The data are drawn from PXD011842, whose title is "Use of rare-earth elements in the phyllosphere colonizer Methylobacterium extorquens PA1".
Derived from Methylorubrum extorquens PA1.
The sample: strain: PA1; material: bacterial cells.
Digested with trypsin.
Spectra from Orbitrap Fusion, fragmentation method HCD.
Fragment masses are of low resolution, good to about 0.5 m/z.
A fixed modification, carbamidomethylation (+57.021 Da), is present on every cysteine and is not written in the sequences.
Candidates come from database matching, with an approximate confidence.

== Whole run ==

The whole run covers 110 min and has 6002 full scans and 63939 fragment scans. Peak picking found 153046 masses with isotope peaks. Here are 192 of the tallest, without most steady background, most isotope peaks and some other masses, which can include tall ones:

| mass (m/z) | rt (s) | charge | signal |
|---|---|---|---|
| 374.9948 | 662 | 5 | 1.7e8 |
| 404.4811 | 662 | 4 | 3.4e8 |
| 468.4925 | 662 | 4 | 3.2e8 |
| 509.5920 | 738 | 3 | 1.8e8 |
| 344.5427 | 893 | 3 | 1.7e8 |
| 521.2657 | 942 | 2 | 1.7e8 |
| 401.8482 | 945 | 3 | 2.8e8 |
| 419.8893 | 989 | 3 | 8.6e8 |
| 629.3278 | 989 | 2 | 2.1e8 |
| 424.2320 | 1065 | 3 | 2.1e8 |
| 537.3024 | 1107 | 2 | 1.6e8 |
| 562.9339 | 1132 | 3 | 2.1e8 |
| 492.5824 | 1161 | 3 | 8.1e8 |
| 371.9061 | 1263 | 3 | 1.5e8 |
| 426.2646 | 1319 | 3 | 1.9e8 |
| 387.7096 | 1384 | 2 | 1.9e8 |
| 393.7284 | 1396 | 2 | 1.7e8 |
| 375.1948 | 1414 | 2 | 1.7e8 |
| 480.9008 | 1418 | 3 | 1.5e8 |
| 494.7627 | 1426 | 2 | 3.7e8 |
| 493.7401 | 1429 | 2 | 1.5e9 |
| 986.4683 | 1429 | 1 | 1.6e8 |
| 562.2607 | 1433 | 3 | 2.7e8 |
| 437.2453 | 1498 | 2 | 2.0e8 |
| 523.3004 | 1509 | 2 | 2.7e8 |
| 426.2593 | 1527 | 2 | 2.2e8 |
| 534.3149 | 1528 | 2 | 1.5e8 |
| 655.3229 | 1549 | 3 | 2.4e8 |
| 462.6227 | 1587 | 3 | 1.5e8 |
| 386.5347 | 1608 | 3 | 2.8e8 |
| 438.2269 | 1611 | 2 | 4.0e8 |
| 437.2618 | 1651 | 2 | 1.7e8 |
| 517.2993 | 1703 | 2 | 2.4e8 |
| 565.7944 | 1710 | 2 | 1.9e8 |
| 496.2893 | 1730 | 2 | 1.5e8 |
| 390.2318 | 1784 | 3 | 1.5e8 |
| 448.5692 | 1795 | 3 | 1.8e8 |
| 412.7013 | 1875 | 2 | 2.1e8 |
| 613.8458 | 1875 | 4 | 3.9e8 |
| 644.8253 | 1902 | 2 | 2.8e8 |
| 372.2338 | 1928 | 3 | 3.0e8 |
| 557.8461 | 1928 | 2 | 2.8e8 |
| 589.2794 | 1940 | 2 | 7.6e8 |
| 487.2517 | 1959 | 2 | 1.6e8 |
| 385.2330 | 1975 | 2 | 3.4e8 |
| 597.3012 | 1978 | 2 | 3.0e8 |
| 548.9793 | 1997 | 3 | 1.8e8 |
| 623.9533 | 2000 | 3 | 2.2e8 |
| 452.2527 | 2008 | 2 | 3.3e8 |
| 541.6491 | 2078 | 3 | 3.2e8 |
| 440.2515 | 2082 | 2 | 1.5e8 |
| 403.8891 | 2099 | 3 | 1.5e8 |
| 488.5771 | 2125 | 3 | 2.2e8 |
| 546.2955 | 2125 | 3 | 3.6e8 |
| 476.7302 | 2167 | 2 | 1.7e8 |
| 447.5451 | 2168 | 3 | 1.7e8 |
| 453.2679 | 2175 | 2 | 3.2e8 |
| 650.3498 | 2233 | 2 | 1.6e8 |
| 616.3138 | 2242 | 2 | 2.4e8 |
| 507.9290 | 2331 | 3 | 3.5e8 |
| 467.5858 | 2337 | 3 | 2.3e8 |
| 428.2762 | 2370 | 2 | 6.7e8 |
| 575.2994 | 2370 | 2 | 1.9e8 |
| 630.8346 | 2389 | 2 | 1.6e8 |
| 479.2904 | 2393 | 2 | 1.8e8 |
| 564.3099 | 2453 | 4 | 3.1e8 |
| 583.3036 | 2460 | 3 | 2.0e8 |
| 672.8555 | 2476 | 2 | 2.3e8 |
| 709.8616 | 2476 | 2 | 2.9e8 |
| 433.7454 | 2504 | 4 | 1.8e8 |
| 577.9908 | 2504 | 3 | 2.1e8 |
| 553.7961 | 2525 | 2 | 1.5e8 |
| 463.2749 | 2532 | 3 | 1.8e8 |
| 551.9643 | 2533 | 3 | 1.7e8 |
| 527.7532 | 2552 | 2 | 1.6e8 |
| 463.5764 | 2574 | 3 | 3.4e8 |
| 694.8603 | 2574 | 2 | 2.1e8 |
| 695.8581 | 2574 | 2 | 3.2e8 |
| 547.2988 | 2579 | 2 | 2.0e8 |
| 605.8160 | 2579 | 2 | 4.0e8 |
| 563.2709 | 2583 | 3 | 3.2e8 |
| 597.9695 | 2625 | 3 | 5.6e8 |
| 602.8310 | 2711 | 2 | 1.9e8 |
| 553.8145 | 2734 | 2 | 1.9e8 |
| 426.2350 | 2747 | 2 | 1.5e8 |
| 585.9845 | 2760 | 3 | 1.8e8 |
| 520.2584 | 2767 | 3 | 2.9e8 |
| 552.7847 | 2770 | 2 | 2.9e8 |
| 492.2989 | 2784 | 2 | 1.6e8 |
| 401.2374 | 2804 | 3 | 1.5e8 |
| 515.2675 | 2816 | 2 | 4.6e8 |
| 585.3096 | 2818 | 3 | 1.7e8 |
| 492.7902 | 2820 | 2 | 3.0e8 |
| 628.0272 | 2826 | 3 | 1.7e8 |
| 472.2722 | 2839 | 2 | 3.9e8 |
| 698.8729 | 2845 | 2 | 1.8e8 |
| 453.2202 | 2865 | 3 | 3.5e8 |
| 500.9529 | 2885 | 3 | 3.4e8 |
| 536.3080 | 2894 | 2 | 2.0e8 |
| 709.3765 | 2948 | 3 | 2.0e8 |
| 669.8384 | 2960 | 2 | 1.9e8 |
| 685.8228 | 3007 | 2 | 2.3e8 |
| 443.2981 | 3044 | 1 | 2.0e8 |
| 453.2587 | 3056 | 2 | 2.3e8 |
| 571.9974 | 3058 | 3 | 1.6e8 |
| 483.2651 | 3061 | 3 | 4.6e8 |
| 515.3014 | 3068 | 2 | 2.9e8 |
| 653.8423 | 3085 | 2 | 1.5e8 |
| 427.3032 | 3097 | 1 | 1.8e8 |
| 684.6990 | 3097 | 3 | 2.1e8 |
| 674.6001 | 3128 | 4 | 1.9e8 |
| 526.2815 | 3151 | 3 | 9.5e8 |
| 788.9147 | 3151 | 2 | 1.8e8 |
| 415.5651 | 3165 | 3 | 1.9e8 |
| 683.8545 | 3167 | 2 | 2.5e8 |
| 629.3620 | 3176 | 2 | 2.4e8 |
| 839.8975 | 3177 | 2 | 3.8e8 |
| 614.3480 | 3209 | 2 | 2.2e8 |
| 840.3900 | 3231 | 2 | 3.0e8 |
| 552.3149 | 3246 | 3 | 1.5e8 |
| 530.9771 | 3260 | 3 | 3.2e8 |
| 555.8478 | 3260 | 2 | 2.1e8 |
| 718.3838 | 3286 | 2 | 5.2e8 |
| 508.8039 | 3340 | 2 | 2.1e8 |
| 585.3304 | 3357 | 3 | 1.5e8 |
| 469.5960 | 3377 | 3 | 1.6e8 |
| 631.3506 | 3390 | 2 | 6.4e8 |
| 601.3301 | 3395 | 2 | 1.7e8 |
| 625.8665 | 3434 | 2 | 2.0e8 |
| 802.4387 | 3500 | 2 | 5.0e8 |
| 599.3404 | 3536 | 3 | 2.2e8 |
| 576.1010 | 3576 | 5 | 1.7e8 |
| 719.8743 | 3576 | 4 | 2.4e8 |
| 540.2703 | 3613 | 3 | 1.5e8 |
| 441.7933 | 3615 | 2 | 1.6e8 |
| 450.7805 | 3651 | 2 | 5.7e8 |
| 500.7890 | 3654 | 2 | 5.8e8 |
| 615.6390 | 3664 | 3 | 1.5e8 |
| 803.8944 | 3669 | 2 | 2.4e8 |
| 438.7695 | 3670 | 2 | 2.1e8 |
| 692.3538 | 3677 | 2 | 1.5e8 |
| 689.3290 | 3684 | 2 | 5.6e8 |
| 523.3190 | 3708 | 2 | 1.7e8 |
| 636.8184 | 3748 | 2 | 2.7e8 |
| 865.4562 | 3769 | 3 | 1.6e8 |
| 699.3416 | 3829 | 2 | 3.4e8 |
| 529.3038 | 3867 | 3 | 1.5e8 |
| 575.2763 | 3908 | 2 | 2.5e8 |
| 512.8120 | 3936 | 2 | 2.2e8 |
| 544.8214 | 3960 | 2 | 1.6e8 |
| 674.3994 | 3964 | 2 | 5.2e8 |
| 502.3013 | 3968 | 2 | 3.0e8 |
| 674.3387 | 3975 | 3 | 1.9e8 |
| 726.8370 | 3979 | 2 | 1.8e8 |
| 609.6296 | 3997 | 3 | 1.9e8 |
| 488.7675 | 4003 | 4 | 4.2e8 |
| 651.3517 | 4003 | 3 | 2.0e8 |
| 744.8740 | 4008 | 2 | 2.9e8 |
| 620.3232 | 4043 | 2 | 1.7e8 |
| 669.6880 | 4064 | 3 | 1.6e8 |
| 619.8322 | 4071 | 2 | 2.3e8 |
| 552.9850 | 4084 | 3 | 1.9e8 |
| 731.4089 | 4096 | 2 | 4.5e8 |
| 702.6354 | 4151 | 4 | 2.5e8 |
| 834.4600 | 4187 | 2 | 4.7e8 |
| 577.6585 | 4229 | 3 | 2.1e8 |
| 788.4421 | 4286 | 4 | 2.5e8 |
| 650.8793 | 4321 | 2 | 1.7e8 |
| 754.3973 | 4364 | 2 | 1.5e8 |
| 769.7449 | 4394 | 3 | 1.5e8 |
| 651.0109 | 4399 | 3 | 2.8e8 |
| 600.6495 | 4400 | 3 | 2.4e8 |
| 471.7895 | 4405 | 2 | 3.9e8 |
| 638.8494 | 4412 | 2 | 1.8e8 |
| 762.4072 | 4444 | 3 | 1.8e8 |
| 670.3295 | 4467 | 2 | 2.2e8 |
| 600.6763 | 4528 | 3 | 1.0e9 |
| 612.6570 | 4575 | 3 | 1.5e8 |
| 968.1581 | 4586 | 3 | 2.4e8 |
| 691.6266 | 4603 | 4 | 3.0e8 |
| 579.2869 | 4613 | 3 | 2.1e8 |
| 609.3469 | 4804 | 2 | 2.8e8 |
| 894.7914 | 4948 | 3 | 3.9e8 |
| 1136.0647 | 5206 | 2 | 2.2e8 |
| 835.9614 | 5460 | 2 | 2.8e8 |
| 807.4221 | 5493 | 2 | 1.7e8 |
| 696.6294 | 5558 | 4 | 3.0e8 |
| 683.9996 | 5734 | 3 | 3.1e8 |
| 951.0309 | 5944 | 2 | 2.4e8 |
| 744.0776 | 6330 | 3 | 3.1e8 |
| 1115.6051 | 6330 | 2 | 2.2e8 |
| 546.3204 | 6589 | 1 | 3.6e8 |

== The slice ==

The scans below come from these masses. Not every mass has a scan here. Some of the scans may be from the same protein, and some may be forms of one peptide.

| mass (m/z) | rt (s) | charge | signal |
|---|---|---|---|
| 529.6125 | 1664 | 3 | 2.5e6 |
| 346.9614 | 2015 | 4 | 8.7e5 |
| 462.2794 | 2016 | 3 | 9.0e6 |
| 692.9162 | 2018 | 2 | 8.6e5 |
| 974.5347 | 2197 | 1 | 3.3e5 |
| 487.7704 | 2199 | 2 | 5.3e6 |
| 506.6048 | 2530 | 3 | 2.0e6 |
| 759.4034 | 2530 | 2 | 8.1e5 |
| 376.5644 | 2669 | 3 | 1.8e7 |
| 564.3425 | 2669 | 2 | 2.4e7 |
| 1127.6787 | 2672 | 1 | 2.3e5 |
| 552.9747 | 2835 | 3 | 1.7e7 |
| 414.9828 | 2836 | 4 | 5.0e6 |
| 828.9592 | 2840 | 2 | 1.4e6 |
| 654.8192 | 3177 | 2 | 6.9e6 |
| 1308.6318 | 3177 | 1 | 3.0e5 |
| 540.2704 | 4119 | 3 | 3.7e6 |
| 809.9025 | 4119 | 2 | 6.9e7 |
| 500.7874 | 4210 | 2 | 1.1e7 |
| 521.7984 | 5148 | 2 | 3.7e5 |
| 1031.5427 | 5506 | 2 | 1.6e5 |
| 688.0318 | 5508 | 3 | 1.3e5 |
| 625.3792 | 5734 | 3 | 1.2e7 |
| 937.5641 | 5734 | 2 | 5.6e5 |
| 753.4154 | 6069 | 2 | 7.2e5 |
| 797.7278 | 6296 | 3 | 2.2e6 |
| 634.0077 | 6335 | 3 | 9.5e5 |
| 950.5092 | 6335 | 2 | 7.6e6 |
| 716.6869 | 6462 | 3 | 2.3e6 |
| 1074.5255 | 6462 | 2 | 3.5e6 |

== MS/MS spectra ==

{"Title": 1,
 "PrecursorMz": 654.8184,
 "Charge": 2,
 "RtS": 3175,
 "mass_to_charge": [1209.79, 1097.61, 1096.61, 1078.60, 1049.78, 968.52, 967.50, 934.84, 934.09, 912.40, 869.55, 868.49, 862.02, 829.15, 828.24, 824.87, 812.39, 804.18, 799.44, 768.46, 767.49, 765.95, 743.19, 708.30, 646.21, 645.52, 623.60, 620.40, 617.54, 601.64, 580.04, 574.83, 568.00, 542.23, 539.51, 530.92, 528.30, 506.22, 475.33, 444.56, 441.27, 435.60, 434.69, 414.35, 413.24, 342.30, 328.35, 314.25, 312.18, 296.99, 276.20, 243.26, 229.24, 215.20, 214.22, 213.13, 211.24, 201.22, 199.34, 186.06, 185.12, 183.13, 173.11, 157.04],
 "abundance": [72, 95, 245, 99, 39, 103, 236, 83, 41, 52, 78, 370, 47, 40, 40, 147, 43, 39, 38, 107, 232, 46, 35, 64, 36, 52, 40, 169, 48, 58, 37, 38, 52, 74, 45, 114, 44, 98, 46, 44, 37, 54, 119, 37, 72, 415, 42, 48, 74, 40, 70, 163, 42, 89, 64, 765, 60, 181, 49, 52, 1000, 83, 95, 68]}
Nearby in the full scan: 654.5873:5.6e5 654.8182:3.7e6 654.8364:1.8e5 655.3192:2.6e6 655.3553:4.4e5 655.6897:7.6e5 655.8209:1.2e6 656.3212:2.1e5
Top candidate: VLEVTFNDDEK
Confidence: 99%
From: Malate dehydrogenase (mdh, A9W386, Methylorubrum extorquens)
Assignments: 185.12: a2, 213.13: b2, 276.20: y2, 314.25: a3, 342.30: b3, 413.24: a4, 434.69: y7++, 441.27: b4, 506.22: y4, 542.23: b5, 620.40: y5, 767.49: y6, 768.46: y6 iso1, 868.49: y7, 869.55: y7 iso1, 967.50: y8, 968.52: y8 iso1, 1078.60: y9-H2O, 1096.61: y9, 1097.61: y9 iso1, 1209.79: y10

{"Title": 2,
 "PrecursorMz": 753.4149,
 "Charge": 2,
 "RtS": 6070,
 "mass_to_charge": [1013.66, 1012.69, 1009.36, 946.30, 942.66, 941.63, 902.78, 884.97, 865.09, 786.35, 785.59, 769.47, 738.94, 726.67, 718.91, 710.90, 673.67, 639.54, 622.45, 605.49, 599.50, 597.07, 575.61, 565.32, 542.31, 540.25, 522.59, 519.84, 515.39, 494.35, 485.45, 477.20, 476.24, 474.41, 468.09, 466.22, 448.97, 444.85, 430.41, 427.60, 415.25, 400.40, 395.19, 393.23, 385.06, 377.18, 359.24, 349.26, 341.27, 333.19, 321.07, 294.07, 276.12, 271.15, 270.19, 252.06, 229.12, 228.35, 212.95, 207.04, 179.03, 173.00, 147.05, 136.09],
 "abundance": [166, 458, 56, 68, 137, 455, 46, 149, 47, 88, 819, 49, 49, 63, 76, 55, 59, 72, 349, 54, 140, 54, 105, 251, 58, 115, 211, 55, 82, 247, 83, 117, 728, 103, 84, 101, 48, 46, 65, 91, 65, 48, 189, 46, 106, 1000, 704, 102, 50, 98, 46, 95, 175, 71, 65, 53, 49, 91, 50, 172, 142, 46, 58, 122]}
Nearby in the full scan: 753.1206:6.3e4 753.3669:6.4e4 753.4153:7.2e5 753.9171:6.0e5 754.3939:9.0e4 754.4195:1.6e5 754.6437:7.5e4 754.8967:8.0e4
Top candidate: (+43.01)-YSTVAGVPLTDLVK
Confidence: 90%
From: Malate dehydrogenase (mdh, A9W386, Methylorubrum extorquens)
Assignments: 136.09: imm. Y, 147.05: y1, 179.03: a1, 207.04: b1, 228.35: y2-H2O, 276.12: b2-H2O, 294.07: b2, 341.27: y3-H2O, 359.24: y3, 377.18: b3-H2O, 393.23: y7++, 395.19: b3, 466.22: a4, 474.41: y4, 476.24: b4-H2O, 477.20: b4-H2O iso1, 494.35: b4, 565.32: b5, 575.61: y5, 622.45: b6, 785.59: y7, 941.63: y9, 942.66: y9 iso1, 1012.69: y10, 1013.66: y10 iso1

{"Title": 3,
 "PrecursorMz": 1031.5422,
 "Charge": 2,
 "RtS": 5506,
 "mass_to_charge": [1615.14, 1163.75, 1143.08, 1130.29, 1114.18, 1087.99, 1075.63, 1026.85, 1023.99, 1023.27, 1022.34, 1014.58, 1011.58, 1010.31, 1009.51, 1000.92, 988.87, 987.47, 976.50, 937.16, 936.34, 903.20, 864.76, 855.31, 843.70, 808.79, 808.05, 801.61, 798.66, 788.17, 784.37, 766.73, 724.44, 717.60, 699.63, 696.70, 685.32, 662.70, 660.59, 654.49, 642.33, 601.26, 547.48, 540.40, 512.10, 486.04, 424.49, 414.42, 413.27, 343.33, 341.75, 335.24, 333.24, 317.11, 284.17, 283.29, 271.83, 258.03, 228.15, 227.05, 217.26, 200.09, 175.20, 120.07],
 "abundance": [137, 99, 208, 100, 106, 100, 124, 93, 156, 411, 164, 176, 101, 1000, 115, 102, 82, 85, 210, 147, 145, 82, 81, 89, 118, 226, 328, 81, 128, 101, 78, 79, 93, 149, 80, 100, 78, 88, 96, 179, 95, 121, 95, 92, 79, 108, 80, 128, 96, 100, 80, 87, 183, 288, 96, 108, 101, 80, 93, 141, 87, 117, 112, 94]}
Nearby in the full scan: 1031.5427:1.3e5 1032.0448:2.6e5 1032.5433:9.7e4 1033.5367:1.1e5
Top candidate: (+43.01)-FSGLPTNKVVGMAGVLDSAR
Confidence: 85%
From: Malate dehydrogenase (mdh, A9W386, Methylorubrum extorquens)
Assignments: 120.07: imm. F, 175.20: y1, 317.11: b3-H2O, 333.24: y3, 335.24: b3, 642.33: y6-H2O, 660.59: y6, 699.63: y7-H2O, 717.60: y7, 808.05: y16++ or b16++, 864.76: y17++, 976.50: y10, 987.47: b9, 1075.63: y11, 1615.14: y16 or b16

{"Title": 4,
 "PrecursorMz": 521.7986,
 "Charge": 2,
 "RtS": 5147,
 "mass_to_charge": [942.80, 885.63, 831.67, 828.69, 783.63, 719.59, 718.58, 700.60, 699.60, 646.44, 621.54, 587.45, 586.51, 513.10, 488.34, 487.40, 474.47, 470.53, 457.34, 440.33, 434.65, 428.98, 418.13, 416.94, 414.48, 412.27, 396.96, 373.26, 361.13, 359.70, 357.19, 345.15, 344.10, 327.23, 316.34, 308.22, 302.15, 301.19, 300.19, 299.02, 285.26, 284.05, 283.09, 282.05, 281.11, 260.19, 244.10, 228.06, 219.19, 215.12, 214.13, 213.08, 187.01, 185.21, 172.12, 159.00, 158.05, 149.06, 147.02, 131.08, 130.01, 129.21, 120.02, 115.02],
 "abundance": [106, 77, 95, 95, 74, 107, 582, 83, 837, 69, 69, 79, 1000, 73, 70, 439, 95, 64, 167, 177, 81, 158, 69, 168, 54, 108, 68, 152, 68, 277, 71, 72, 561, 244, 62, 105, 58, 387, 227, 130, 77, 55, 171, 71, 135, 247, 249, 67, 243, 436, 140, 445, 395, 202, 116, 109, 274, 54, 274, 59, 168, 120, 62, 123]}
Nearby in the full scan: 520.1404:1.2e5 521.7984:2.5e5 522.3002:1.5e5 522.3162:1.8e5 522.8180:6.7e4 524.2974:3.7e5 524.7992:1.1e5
Top candidate: (+43.01)-GGGEIVNLLK
Confidence: 85%
From: Malate dehydrogenase (mdh, A9W386, Methylorubrum extorquens)
Assignments: 129.21: y1-H2O, 130.01: a2 or y1-NH3, 147.02: y1, 158.05: b2, 187.01: a3, 215.12: b3, 260.19: y2, 344.10: b4, 373.26: y3, 457.34: b5, 487.40: y4, 488.34: y4 iso1, 586.51: y5, 587.45: y5 iso1, 699.60: y6, 700.60: y6 iso1, 885.63: y8

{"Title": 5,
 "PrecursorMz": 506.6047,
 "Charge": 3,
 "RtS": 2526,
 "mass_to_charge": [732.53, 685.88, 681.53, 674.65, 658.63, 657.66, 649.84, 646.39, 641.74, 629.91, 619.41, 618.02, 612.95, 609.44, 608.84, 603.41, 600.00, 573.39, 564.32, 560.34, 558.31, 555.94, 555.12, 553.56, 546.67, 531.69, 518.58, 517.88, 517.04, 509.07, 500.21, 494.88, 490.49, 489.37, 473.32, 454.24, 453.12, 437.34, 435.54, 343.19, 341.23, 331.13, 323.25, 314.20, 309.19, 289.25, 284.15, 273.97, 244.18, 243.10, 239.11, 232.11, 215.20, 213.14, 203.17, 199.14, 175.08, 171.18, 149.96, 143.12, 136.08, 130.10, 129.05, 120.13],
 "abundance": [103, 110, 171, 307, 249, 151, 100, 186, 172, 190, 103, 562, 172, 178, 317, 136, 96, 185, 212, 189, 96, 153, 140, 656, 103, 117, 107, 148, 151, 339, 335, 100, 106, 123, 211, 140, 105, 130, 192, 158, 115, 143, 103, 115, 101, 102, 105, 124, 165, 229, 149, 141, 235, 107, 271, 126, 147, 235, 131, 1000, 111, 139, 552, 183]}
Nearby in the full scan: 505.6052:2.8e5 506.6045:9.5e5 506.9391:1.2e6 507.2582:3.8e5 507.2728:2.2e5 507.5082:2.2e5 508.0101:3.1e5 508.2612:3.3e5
Top candidate: GLIEACKSVNDKLA
Confidence: 99%
From: Malate dehydrogenase (mdh, A9W386, Methylorubrum extorquens)
Assignments: 143.12: a2, 171.18: b2, 203.17: y2, 284.15: b3, 331.13: y3, 553.56: y10++, 560.34: y5, 618.02: y11++, 658.63: b12++, 674.65: y12++

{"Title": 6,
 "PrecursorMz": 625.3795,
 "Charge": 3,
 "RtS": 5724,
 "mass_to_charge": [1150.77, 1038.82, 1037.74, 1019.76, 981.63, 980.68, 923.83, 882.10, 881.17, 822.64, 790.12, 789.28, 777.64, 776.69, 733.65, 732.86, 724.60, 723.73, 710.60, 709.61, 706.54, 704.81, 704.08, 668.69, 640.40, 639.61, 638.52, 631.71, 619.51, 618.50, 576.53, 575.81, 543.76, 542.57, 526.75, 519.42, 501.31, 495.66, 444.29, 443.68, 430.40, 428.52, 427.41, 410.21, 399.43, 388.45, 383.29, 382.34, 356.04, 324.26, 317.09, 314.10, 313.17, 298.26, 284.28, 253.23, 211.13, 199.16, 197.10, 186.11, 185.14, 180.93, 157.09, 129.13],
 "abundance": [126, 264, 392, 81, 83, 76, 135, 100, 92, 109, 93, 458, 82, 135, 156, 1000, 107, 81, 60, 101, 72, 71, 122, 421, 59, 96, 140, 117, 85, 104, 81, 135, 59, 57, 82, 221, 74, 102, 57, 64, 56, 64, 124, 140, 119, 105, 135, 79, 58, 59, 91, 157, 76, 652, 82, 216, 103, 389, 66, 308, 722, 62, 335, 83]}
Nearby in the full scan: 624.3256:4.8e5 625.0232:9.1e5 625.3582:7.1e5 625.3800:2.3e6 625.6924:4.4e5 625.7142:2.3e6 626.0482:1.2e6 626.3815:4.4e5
Top candidate: IALIGAGQIGGTLAHLAGLK
Confidence: 99%
From: Malate dehydrogenase (mdh, A9W386, Methylorubrum extorquens)
Assignments: 129.13: y1-H2O, 157.09: a2, 185.14: b2, 298.26: b3, 388.45: y4, 501.31: y5, 519.42: y11++, 526.75: b12++ or y17+++, 575.81: y12++, 638.52: y6, 668.69: y14++, 704.08: y15++, 706.54: b8-H2O, 709.61: y7, 710.60: y7 iso1, 723.73: y16-H2O++, 724.60: b8, 732.86: y16++, 789.28: y17++, 822.64: y8, 881.17: y19++, 980.68: y10, 1037.74: y11, 1038.82: y11 iso1, 1150.77: y12

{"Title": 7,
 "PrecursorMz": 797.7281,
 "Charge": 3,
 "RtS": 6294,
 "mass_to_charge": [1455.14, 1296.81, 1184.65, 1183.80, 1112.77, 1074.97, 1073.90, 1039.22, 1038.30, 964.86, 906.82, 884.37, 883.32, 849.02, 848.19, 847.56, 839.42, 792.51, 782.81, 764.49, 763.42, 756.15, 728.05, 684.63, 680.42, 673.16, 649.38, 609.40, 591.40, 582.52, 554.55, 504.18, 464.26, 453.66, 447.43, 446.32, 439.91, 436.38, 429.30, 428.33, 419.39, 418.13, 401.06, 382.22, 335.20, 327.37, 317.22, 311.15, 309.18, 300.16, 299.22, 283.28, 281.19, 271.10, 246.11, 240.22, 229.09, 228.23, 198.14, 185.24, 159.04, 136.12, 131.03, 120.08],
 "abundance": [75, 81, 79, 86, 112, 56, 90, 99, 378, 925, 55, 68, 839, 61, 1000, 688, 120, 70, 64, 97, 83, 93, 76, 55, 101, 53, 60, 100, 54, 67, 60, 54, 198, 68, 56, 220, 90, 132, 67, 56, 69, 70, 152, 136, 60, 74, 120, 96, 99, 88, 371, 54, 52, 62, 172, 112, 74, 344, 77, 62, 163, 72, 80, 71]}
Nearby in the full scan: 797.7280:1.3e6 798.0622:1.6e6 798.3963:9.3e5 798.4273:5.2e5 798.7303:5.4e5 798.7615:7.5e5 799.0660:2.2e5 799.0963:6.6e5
Top candidate: TGSAFYAPAASAIAMAESYLRDK
Confidence: 99%
From: Malate dehydrogenase (mdh, A9W386, Methylorubrum extorquens)
Assignments: 120.08: imm. F, 131.03: a2, 136.12: imm. Y, 159.04: b2, 228.23: b3-H2O, 246.11: b3, 299.22: b4-H2O, 317.22: b4, 418.13: y3, 446.32: b5-H2O, 447.43: b5-H2O iso1, 464.26: b5, 609.40: b6-H2O, 680.42: b7-H2O, 684.63: y12++, 728.05: y13++, 763.42: y14++ or y6-H2O, 764.49: y6-NH3 or y22+++, 847.56: y16++, 883.32: y17++, 964.86: y18++, 1038.30: y19++, 1073.90: y20++, 1112.77: y9, 1183.80: y10, 1184.65: y10 iso1, 1296.81: y11

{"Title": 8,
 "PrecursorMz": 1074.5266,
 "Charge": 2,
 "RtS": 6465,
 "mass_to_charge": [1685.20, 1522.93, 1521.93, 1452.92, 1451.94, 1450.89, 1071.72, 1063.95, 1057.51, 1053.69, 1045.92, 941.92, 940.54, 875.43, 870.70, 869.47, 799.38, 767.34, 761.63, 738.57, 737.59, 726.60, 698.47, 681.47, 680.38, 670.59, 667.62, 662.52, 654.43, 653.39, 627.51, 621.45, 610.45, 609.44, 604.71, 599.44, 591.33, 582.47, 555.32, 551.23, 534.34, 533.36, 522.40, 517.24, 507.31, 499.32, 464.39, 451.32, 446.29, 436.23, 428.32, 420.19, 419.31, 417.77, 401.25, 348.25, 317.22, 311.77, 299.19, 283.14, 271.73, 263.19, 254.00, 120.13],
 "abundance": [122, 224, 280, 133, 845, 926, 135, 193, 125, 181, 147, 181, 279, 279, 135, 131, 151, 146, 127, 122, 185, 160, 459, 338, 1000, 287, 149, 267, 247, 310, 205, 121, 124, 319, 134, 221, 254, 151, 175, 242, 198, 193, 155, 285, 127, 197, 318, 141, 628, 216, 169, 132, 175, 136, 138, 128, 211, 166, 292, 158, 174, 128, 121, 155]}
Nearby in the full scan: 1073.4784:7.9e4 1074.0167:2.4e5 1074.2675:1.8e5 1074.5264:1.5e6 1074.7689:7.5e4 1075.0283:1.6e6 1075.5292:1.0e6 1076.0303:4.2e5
Against scan 7, this peptide measures about 243.12 Da lighter. Shared peaks include scan 7's b4 and b5. Shifted by that mass, divided by the ion's charge: that scan's y9 to 869.47 (y7 here), y10 to 940.54 (y8 here), y11 to 1053.69 (y9 here), y17++ to 761.63 (y15++ here).
Top candidate: TGSAFYAPAASAIAMAESYLR
Confidence: 99%
From: Malate dehydrogenase (mdh, A9W386, Methylorubrum extorquens)
Assignments: 120.13: imm. F, 299.19: b4-H2O, 317.22: b4, 446.29: b5-H2O, 451.32: y3, 464.39: b5, 599.44: a6, 609.44: b6-H2O, 610.45: b6-H2O iso1, 627.51: b6, 667.62: y5, 680.38: b7-H2O, 681.47: b7-H2O iso1, 698.47: b7, 761.63: y15++, 869.47: y7, 940.54: y8, 1053.69: y9, 1450.89: y14, 1451.94: y14 iso1, 1521.93: y15, 1522.93: y15 iso1

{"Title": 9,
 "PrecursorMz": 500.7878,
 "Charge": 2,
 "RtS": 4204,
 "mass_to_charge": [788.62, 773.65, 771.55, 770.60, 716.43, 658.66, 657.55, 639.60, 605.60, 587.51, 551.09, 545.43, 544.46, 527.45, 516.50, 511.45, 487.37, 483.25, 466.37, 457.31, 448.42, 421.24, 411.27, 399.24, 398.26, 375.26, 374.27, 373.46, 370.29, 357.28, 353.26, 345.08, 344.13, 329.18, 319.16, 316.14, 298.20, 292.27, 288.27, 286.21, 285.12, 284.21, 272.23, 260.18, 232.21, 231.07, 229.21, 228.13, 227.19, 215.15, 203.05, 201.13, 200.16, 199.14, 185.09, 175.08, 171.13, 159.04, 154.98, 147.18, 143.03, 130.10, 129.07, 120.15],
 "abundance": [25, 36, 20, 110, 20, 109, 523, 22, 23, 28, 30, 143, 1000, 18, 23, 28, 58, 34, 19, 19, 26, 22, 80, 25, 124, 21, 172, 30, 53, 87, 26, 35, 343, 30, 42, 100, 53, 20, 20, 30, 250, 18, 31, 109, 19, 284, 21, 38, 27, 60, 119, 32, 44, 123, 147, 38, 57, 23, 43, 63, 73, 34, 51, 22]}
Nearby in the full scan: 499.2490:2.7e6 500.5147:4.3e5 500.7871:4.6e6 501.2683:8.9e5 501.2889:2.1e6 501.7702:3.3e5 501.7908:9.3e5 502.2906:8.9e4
Top candidate: DDLIGINLK
Confidence: 99%
From: Malate dehydrogenase (mdh, A9W386, Methylorubrum extorquens)
Assignments: 147.18: y1, 203.05: a2, 231.07: b2, 260.18: y2, 316.14: a3, 344.13: b3, 357.28: y3-NH3, 374.27: y3, 375.26: y3 iso1, 457.31: b4, 487.37: y4, 544.46: y5, 545.43: y5 iso1, 657.55: y6, 658.66: y6 iso1, 770.60: y7, 771.55: y7 iso1

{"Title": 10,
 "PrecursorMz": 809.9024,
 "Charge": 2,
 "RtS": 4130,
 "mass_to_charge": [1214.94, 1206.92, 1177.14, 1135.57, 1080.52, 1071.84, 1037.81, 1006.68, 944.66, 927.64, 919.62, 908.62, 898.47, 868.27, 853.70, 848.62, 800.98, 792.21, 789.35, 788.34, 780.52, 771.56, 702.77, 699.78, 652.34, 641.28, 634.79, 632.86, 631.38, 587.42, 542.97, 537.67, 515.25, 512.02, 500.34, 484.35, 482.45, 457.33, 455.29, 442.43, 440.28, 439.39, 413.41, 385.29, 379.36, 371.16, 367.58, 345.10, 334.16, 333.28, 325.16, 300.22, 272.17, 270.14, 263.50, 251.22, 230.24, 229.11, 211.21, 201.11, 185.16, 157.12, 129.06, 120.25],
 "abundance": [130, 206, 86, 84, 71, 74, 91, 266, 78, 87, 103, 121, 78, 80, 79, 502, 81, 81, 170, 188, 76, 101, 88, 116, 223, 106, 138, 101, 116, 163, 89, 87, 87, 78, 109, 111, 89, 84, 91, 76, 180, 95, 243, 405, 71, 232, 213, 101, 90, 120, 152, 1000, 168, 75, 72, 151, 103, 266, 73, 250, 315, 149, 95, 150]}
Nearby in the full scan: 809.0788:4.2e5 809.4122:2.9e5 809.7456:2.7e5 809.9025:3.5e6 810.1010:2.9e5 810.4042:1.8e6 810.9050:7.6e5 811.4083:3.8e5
Top candidate: ALDIAESAPVDGFDAK
Confidence: 99%
From: Malate dehydrogenase (mdh, A9W386, Methylorubrum extorquens)
Assignments: 120.25: imm. F, 157.12: a2, 185.16: b2, 272.17: a3, 300.22: b3, 333.28: y3, 385.29: a4, 413.41: b4, 484.35: b5, 652.34: y6, 771.56: b8, 800.98: prec-H2O++, 848.62: y8, 919.62: y9, 1006.68: y10, 1135.57: y11, 1206.92: y12

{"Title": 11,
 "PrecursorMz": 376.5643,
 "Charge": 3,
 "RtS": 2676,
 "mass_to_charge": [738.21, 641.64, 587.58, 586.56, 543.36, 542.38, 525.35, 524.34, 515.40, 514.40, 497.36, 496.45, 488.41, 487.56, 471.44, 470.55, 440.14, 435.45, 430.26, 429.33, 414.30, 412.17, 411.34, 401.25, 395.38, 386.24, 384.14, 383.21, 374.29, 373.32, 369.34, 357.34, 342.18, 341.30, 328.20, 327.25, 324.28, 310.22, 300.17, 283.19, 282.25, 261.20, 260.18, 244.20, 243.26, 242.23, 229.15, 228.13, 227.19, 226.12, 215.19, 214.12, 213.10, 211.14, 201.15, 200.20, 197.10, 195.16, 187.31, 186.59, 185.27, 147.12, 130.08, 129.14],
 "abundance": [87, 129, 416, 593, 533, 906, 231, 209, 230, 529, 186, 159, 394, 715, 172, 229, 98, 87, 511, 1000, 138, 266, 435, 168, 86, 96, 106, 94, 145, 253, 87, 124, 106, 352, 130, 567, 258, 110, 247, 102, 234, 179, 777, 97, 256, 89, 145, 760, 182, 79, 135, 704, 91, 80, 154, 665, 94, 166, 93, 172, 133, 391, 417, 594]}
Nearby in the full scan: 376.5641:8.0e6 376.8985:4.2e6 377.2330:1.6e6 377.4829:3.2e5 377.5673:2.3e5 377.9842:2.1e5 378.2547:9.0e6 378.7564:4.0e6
Relative to scan 4, this peptide measures about 85.09 Da heavier. Shared peaks include that scan's y1, y2, y3, y4 and y5. Shifted by that mass: that scan's b2 to 243.26 (b3 here), b3 to 300.17 (b4 here), b4 to 429.33 (b5 here), b5 to 542.38 (b6 here).
Top candidate: KGGGEIVNLLK
Confidence: 99%
From: Malate dehydrogenase (mdh, A9W386, Methylorubrum extorquens)
Assignments: 129.14: y1-H2O, 147.12: y1, 226.12: b3-NH3, 242.23: y2-H2O, 243.26: b3, 260.18: y2, 282.25: b4-H2O, 300.17: b4, 373.32: y3, 429.33: b5, 487.56: y4, 542.38: b6, 586.56: y5

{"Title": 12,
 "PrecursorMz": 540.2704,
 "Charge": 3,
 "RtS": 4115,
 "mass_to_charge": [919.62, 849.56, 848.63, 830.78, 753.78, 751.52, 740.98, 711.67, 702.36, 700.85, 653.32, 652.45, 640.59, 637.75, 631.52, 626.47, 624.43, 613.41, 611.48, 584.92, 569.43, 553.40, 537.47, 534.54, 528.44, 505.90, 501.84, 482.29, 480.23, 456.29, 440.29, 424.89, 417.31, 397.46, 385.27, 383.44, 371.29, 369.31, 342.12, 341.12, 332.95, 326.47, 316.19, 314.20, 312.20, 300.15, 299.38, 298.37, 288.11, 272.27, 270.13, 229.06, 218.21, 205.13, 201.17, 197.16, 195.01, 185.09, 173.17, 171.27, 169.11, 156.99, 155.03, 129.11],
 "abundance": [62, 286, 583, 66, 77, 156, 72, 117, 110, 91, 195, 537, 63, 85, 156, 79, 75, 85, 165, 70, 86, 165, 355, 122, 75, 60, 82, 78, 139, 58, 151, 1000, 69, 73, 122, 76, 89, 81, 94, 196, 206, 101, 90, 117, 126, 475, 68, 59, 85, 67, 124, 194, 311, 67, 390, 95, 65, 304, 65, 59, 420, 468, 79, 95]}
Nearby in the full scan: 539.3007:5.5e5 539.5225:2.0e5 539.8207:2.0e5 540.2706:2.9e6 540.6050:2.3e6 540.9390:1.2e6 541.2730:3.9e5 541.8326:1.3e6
Same neutral mass as scan 10, in a different charge state and at about the same time. The peaks in common include scan 10's b2, b3, y6, y8 and y9.
Top candidate: ALDIAESAPVDGFDAK
Confidence: 99%
From: Malate dehydrogenase (mdh, A9W386, Methylorubrum extorquens)
Assignments: 129.11: y1-H2O, 156.99: a2, 185.09: b2, 201.17: y2-NH3, 218.21: y2, 272.27: a3, 300.15: b3, 316.19: y3-NH3, 385.27: a4, 424.89: y8++, 456.29: a5, 480.23: y4, 534.54: prec-H2O+++, 537.47: y5, 613.41: b6, 652.45: y6, 653.32: y6 iso1, 751.52: y7, 848.63: y8, 849.56: y8 iso1, 919.62: y9

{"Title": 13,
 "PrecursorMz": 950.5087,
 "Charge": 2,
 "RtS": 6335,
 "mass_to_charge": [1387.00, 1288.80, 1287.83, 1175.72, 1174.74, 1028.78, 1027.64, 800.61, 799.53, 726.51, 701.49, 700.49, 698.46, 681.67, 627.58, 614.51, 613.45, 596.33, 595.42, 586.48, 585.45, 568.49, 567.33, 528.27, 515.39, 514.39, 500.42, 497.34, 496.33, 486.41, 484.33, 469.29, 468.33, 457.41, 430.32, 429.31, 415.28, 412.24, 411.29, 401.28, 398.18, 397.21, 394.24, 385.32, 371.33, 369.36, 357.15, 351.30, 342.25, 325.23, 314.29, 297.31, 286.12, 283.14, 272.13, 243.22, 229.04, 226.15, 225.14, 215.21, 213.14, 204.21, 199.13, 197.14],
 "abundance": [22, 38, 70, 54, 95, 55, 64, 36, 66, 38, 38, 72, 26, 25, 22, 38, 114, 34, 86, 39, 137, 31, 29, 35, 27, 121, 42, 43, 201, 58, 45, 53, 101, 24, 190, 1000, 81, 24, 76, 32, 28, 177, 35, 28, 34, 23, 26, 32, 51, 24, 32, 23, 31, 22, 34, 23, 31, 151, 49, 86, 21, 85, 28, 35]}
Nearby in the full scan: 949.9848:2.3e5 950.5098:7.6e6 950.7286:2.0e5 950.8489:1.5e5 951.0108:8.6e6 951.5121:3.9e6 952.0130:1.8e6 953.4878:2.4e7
Top candidate: ELGDVVLFDIVDGVPQGK
Confidence: 99%
From: Malate dehydrogenase (mdh, A9W386, Methylorubrum extorquens)
Assignments: 204.21: y2, 215.21: a2, 225.14: b2-H2O, 243.22: b2, 314.29: y3-H2O, 397.21: b4-H2O, 398.18: b4-H2O iso1, 411.29: y4-H2O, 415.28: b4, 429.31: y4, 430.32: y4 iso1, 486.41: a5, 496.33: b5-H2O, 514.39: b5, 515.39: b5 iso1, 528.27: y5, 567.33: y6-H2O, 568.49: y6-NH3, 585.45: y6, 586.48: y6 iso1, 595.42: b6-H2O, 596.33: b6-H2O iso1, 613.45: b6, 614.51: b6 iso1, 698.46: a7, 700.49: y7, 701.49: y7 iso1, 726.51: b7, 799.53: y8, 800.61: y8 iso1, 1027.64: y10, 1174.74: y11, 1175.72: y11 iso1, 1287.83: y12, 1288.80: y12 iso1, 1387.00: y13

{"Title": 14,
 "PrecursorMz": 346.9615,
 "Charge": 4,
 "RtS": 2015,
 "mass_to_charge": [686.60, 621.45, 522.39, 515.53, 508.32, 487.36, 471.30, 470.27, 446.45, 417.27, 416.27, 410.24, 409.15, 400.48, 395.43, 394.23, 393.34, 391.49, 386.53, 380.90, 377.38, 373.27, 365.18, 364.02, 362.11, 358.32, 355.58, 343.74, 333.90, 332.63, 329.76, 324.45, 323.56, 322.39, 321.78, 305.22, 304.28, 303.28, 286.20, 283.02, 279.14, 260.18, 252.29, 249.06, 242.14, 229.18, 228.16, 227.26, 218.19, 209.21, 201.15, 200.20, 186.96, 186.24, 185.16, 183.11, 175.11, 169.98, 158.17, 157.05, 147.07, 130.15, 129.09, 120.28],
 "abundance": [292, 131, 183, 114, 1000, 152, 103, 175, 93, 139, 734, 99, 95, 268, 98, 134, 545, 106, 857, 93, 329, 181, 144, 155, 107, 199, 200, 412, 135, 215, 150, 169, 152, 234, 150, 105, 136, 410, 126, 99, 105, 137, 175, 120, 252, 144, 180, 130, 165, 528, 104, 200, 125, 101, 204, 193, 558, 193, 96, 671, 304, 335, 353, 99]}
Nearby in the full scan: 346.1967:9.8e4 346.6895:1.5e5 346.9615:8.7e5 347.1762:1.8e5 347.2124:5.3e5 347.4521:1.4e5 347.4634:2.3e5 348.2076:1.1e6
Against scan 11, the neutral mass is about 257.15 Da heavier. Recurring here: that scan's y1, y3 and y4. Moved by the same mass: scan 11's b5 to 686.60 (b7 here).
Top candidate: TRKGGGEIVNLLK
Confidence: 99%
From: Malate dehydrogenase (mdh, A9W386, Methylorubrum extorquens)
Assignments: 147.07: y1, 343.74: b7++, 373.27: y3, 386.53: b3, 400.48: b8++, 487.36: y4, 686.60: b7

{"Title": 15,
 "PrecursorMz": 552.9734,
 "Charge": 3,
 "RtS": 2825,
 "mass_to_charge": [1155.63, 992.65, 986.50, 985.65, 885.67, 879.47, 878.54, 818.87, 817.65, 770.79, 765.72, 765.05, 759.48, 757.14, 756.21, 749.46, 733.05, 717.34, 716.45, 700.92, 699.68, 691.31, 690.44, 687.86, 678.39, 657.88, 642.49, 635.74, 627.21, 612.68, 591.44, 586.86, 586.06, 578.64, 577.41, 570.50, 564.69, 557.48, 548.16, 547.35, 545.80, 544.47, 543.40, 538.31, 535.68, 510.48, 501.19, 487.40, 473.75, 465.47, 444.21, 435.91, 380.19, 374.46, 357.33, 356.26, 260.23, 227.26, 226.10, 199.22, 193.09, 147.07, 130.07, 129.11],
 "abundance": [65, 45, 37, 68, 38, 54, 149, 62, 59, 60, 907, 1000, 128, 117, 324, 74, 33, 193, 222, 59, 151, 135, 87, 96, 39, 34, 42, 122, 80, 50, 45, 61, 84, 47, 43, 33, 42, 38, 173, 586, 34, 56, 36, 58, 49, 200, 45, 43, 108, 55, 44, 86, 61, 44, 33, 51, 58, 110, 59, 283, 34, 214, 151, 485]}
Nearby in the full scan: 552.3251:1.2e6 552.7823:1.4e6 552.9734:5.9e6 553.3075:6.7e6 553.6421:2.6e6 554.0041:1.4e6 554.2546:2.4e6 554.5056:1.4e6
Relative to scan 9, the neutral mass is about 656.34 Da heavier. Shared peaks include that scan's y1, y2, y4 and y5.
Top candidate: KPGMSRDDLIGINLK
Confidence: 99%
From: Malate dehydrogenase (mdh, A9W386, Methylorubrum extorquens)
Assignments: 129.11: y1-H2O, 147.07: y1, 226.10: b2, 260.23: y2, 356.26: y3-H2O, 444.21: b8++, 487.40: y4, 510.48: y14+++, 544.47: y5, 547.35: prec-H2O+++, 557.48: b10++, 586.06: b11++, 642.49: b12++, 687.86: y12++, 690.44: b13-H2O++, 699.68: b13++, 716.45: y13++, 756.21: b14++, 765.05: y14++, 885.67: y8

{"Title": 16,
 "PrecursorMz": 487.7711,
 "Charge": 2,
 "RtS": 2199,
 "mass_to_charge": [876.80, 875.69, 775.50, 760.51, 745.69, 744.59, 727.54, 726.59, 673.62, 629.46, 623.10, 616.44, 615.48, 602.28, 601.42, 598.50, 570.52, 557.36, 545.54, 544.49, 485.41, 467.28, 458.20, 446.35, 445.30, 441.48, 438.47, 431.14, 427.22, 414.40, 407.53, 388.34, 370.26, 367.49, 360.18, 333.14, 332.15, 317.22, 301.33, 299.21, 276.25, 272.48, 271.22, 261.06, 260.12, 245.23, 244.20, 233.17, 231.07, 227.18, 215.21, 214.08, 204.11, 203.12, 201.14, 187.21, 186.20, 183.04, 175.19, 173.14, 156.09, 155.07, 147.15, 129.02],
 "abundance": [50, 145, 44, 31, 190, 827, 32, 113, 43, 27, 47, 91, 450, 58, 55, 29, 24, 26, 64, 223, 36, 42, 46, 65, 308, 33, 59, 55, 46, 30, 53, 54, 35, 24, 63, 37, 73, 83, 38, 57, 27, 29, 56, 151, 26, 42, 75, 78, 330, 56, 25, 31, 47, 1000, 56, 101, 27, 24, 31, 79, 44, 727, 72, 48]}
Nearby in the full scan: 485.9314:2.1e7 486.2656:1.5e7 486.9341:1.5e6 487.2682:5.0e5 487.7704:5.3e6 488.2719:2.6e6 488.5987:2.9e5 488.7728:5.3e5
Top candidate: VMEAVGAGIK
Confidence: 99%
From: Malate dehydrogenase (mdh, A9W386, Methylorubrum extorquens)
Assignments: 147.15: y1, 203.12: a2, 231.07: b2, 260.12: y2, 317.22: y3, 332.15: a3, 360.18: b3, 370.26: y4-H2O, 388.34: y4, 431.14: b4, 445.30: y5, 446.35: y5 iso1, 544.49: y6, 545.54: y6 iso1, 615.48: y7, 616.44: y7 iso1, 726.59: y8-H2O, 744.59: y8, 745.69: y8 iso1, 875.69: y9, 876.80: y9 iso1

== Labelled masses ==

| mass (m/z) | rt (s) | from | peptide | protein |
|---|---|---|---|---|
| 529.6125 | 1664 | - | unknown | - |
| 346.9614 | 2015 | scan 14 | TRKGGGEIVNLLK | mdh |
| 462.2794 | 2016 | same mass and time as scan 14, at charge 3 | TRKGGGEIVNLLK | mdh |
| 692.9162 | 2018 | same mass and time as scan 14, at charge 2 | TRKGGGEIVNLLK | mdh |
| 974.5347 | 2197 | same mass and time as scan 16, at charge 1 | VMEAVGAGIK | mdh |
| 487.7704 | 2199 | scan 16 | VMEAVGAGIK | mdh |
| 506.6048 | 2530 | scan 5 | GLIEACKSVNDKLA | mdh |
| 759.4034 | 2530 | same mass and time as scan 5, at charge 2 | GLIEACKSVNDKLA | mdh |
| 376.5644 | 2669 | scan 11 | KGGGEIVNLLK | mdh |
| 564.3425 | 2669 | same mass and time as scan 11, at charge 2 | KGGGEIVNLLK | mdh |
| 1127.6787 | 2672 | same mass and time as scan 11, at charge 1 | KGGGEIVNLLK | mdh |
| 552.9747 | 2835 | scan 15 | KPGMSRDDLIGINLK | mdh |
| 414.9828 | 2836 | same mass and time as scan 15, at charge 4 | KPGMSRDDLIGINLK | mdh |
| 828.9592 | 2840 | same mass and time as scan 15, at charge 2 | KPGMSRDDLIGINLK | mdh |
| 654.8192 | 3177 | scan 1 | VLEVTFNDDEK | mdh |
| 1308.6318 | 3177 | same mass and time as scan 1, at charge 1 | VLEVTFNDDEK | mdh |
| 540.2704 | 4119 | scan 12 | ALDIAESAPVDGFDAK | mdh |
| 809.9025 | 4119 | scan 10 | ALDIAESAPVDGFDAK | mdh |
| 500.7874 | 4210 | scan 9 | DDLIGINLK | mdh |
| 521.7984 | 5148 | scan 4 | (+43.01)-GGGEIVNLLK | mdh |
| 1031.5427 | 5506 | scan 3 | (+43.01)-FSGLPTNKVVGMAGVLDSAR | mdh |
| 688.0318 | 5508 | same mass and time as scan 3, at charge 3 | (+43.01)-FSGLPTNKVVGMAGVLDSAR | mdh |
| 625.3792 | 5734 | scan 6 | IALIGAGQIGGTLAHLAGLK | mdh |
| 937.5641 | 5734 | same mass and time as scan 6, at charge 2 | IALIGAGQIGGTLAHLAGLK | mdh |
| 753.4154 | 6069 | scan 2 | (+43.01)-YSTVAGVPLTDLVK | mdh |
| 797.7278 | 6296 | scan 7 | TGSAFYAPAASAIAMAESYLRDK | mdh |
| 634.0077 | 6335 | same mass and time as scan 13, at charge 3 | ELGDVVLFDIVDGVPQGK | mdh |
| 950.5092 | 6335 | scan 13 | ELGDVVLFDIVDGVPQGK | mdh |
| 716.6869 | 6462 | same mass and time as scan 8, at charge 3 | TGSAFYAPAASAIAMAESYLR | mdh |
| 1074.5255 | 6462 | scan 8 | TGSAFYAPAASAIAMAESYLR | mdh |

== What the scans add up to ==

- Scans 1, 2, 3, 4, 5, 6, 7, 8, 9, 10, 11, 12, 13, 14, 15 and 16: 15 peptides of Malate dehydrogenase (mdh, A9W386, Methylorubrum extorquens). These scans cover residues 6-59, 84-108, 133-152, 186-199, 215-250, 285-295 and 307-320 of its 320 residues.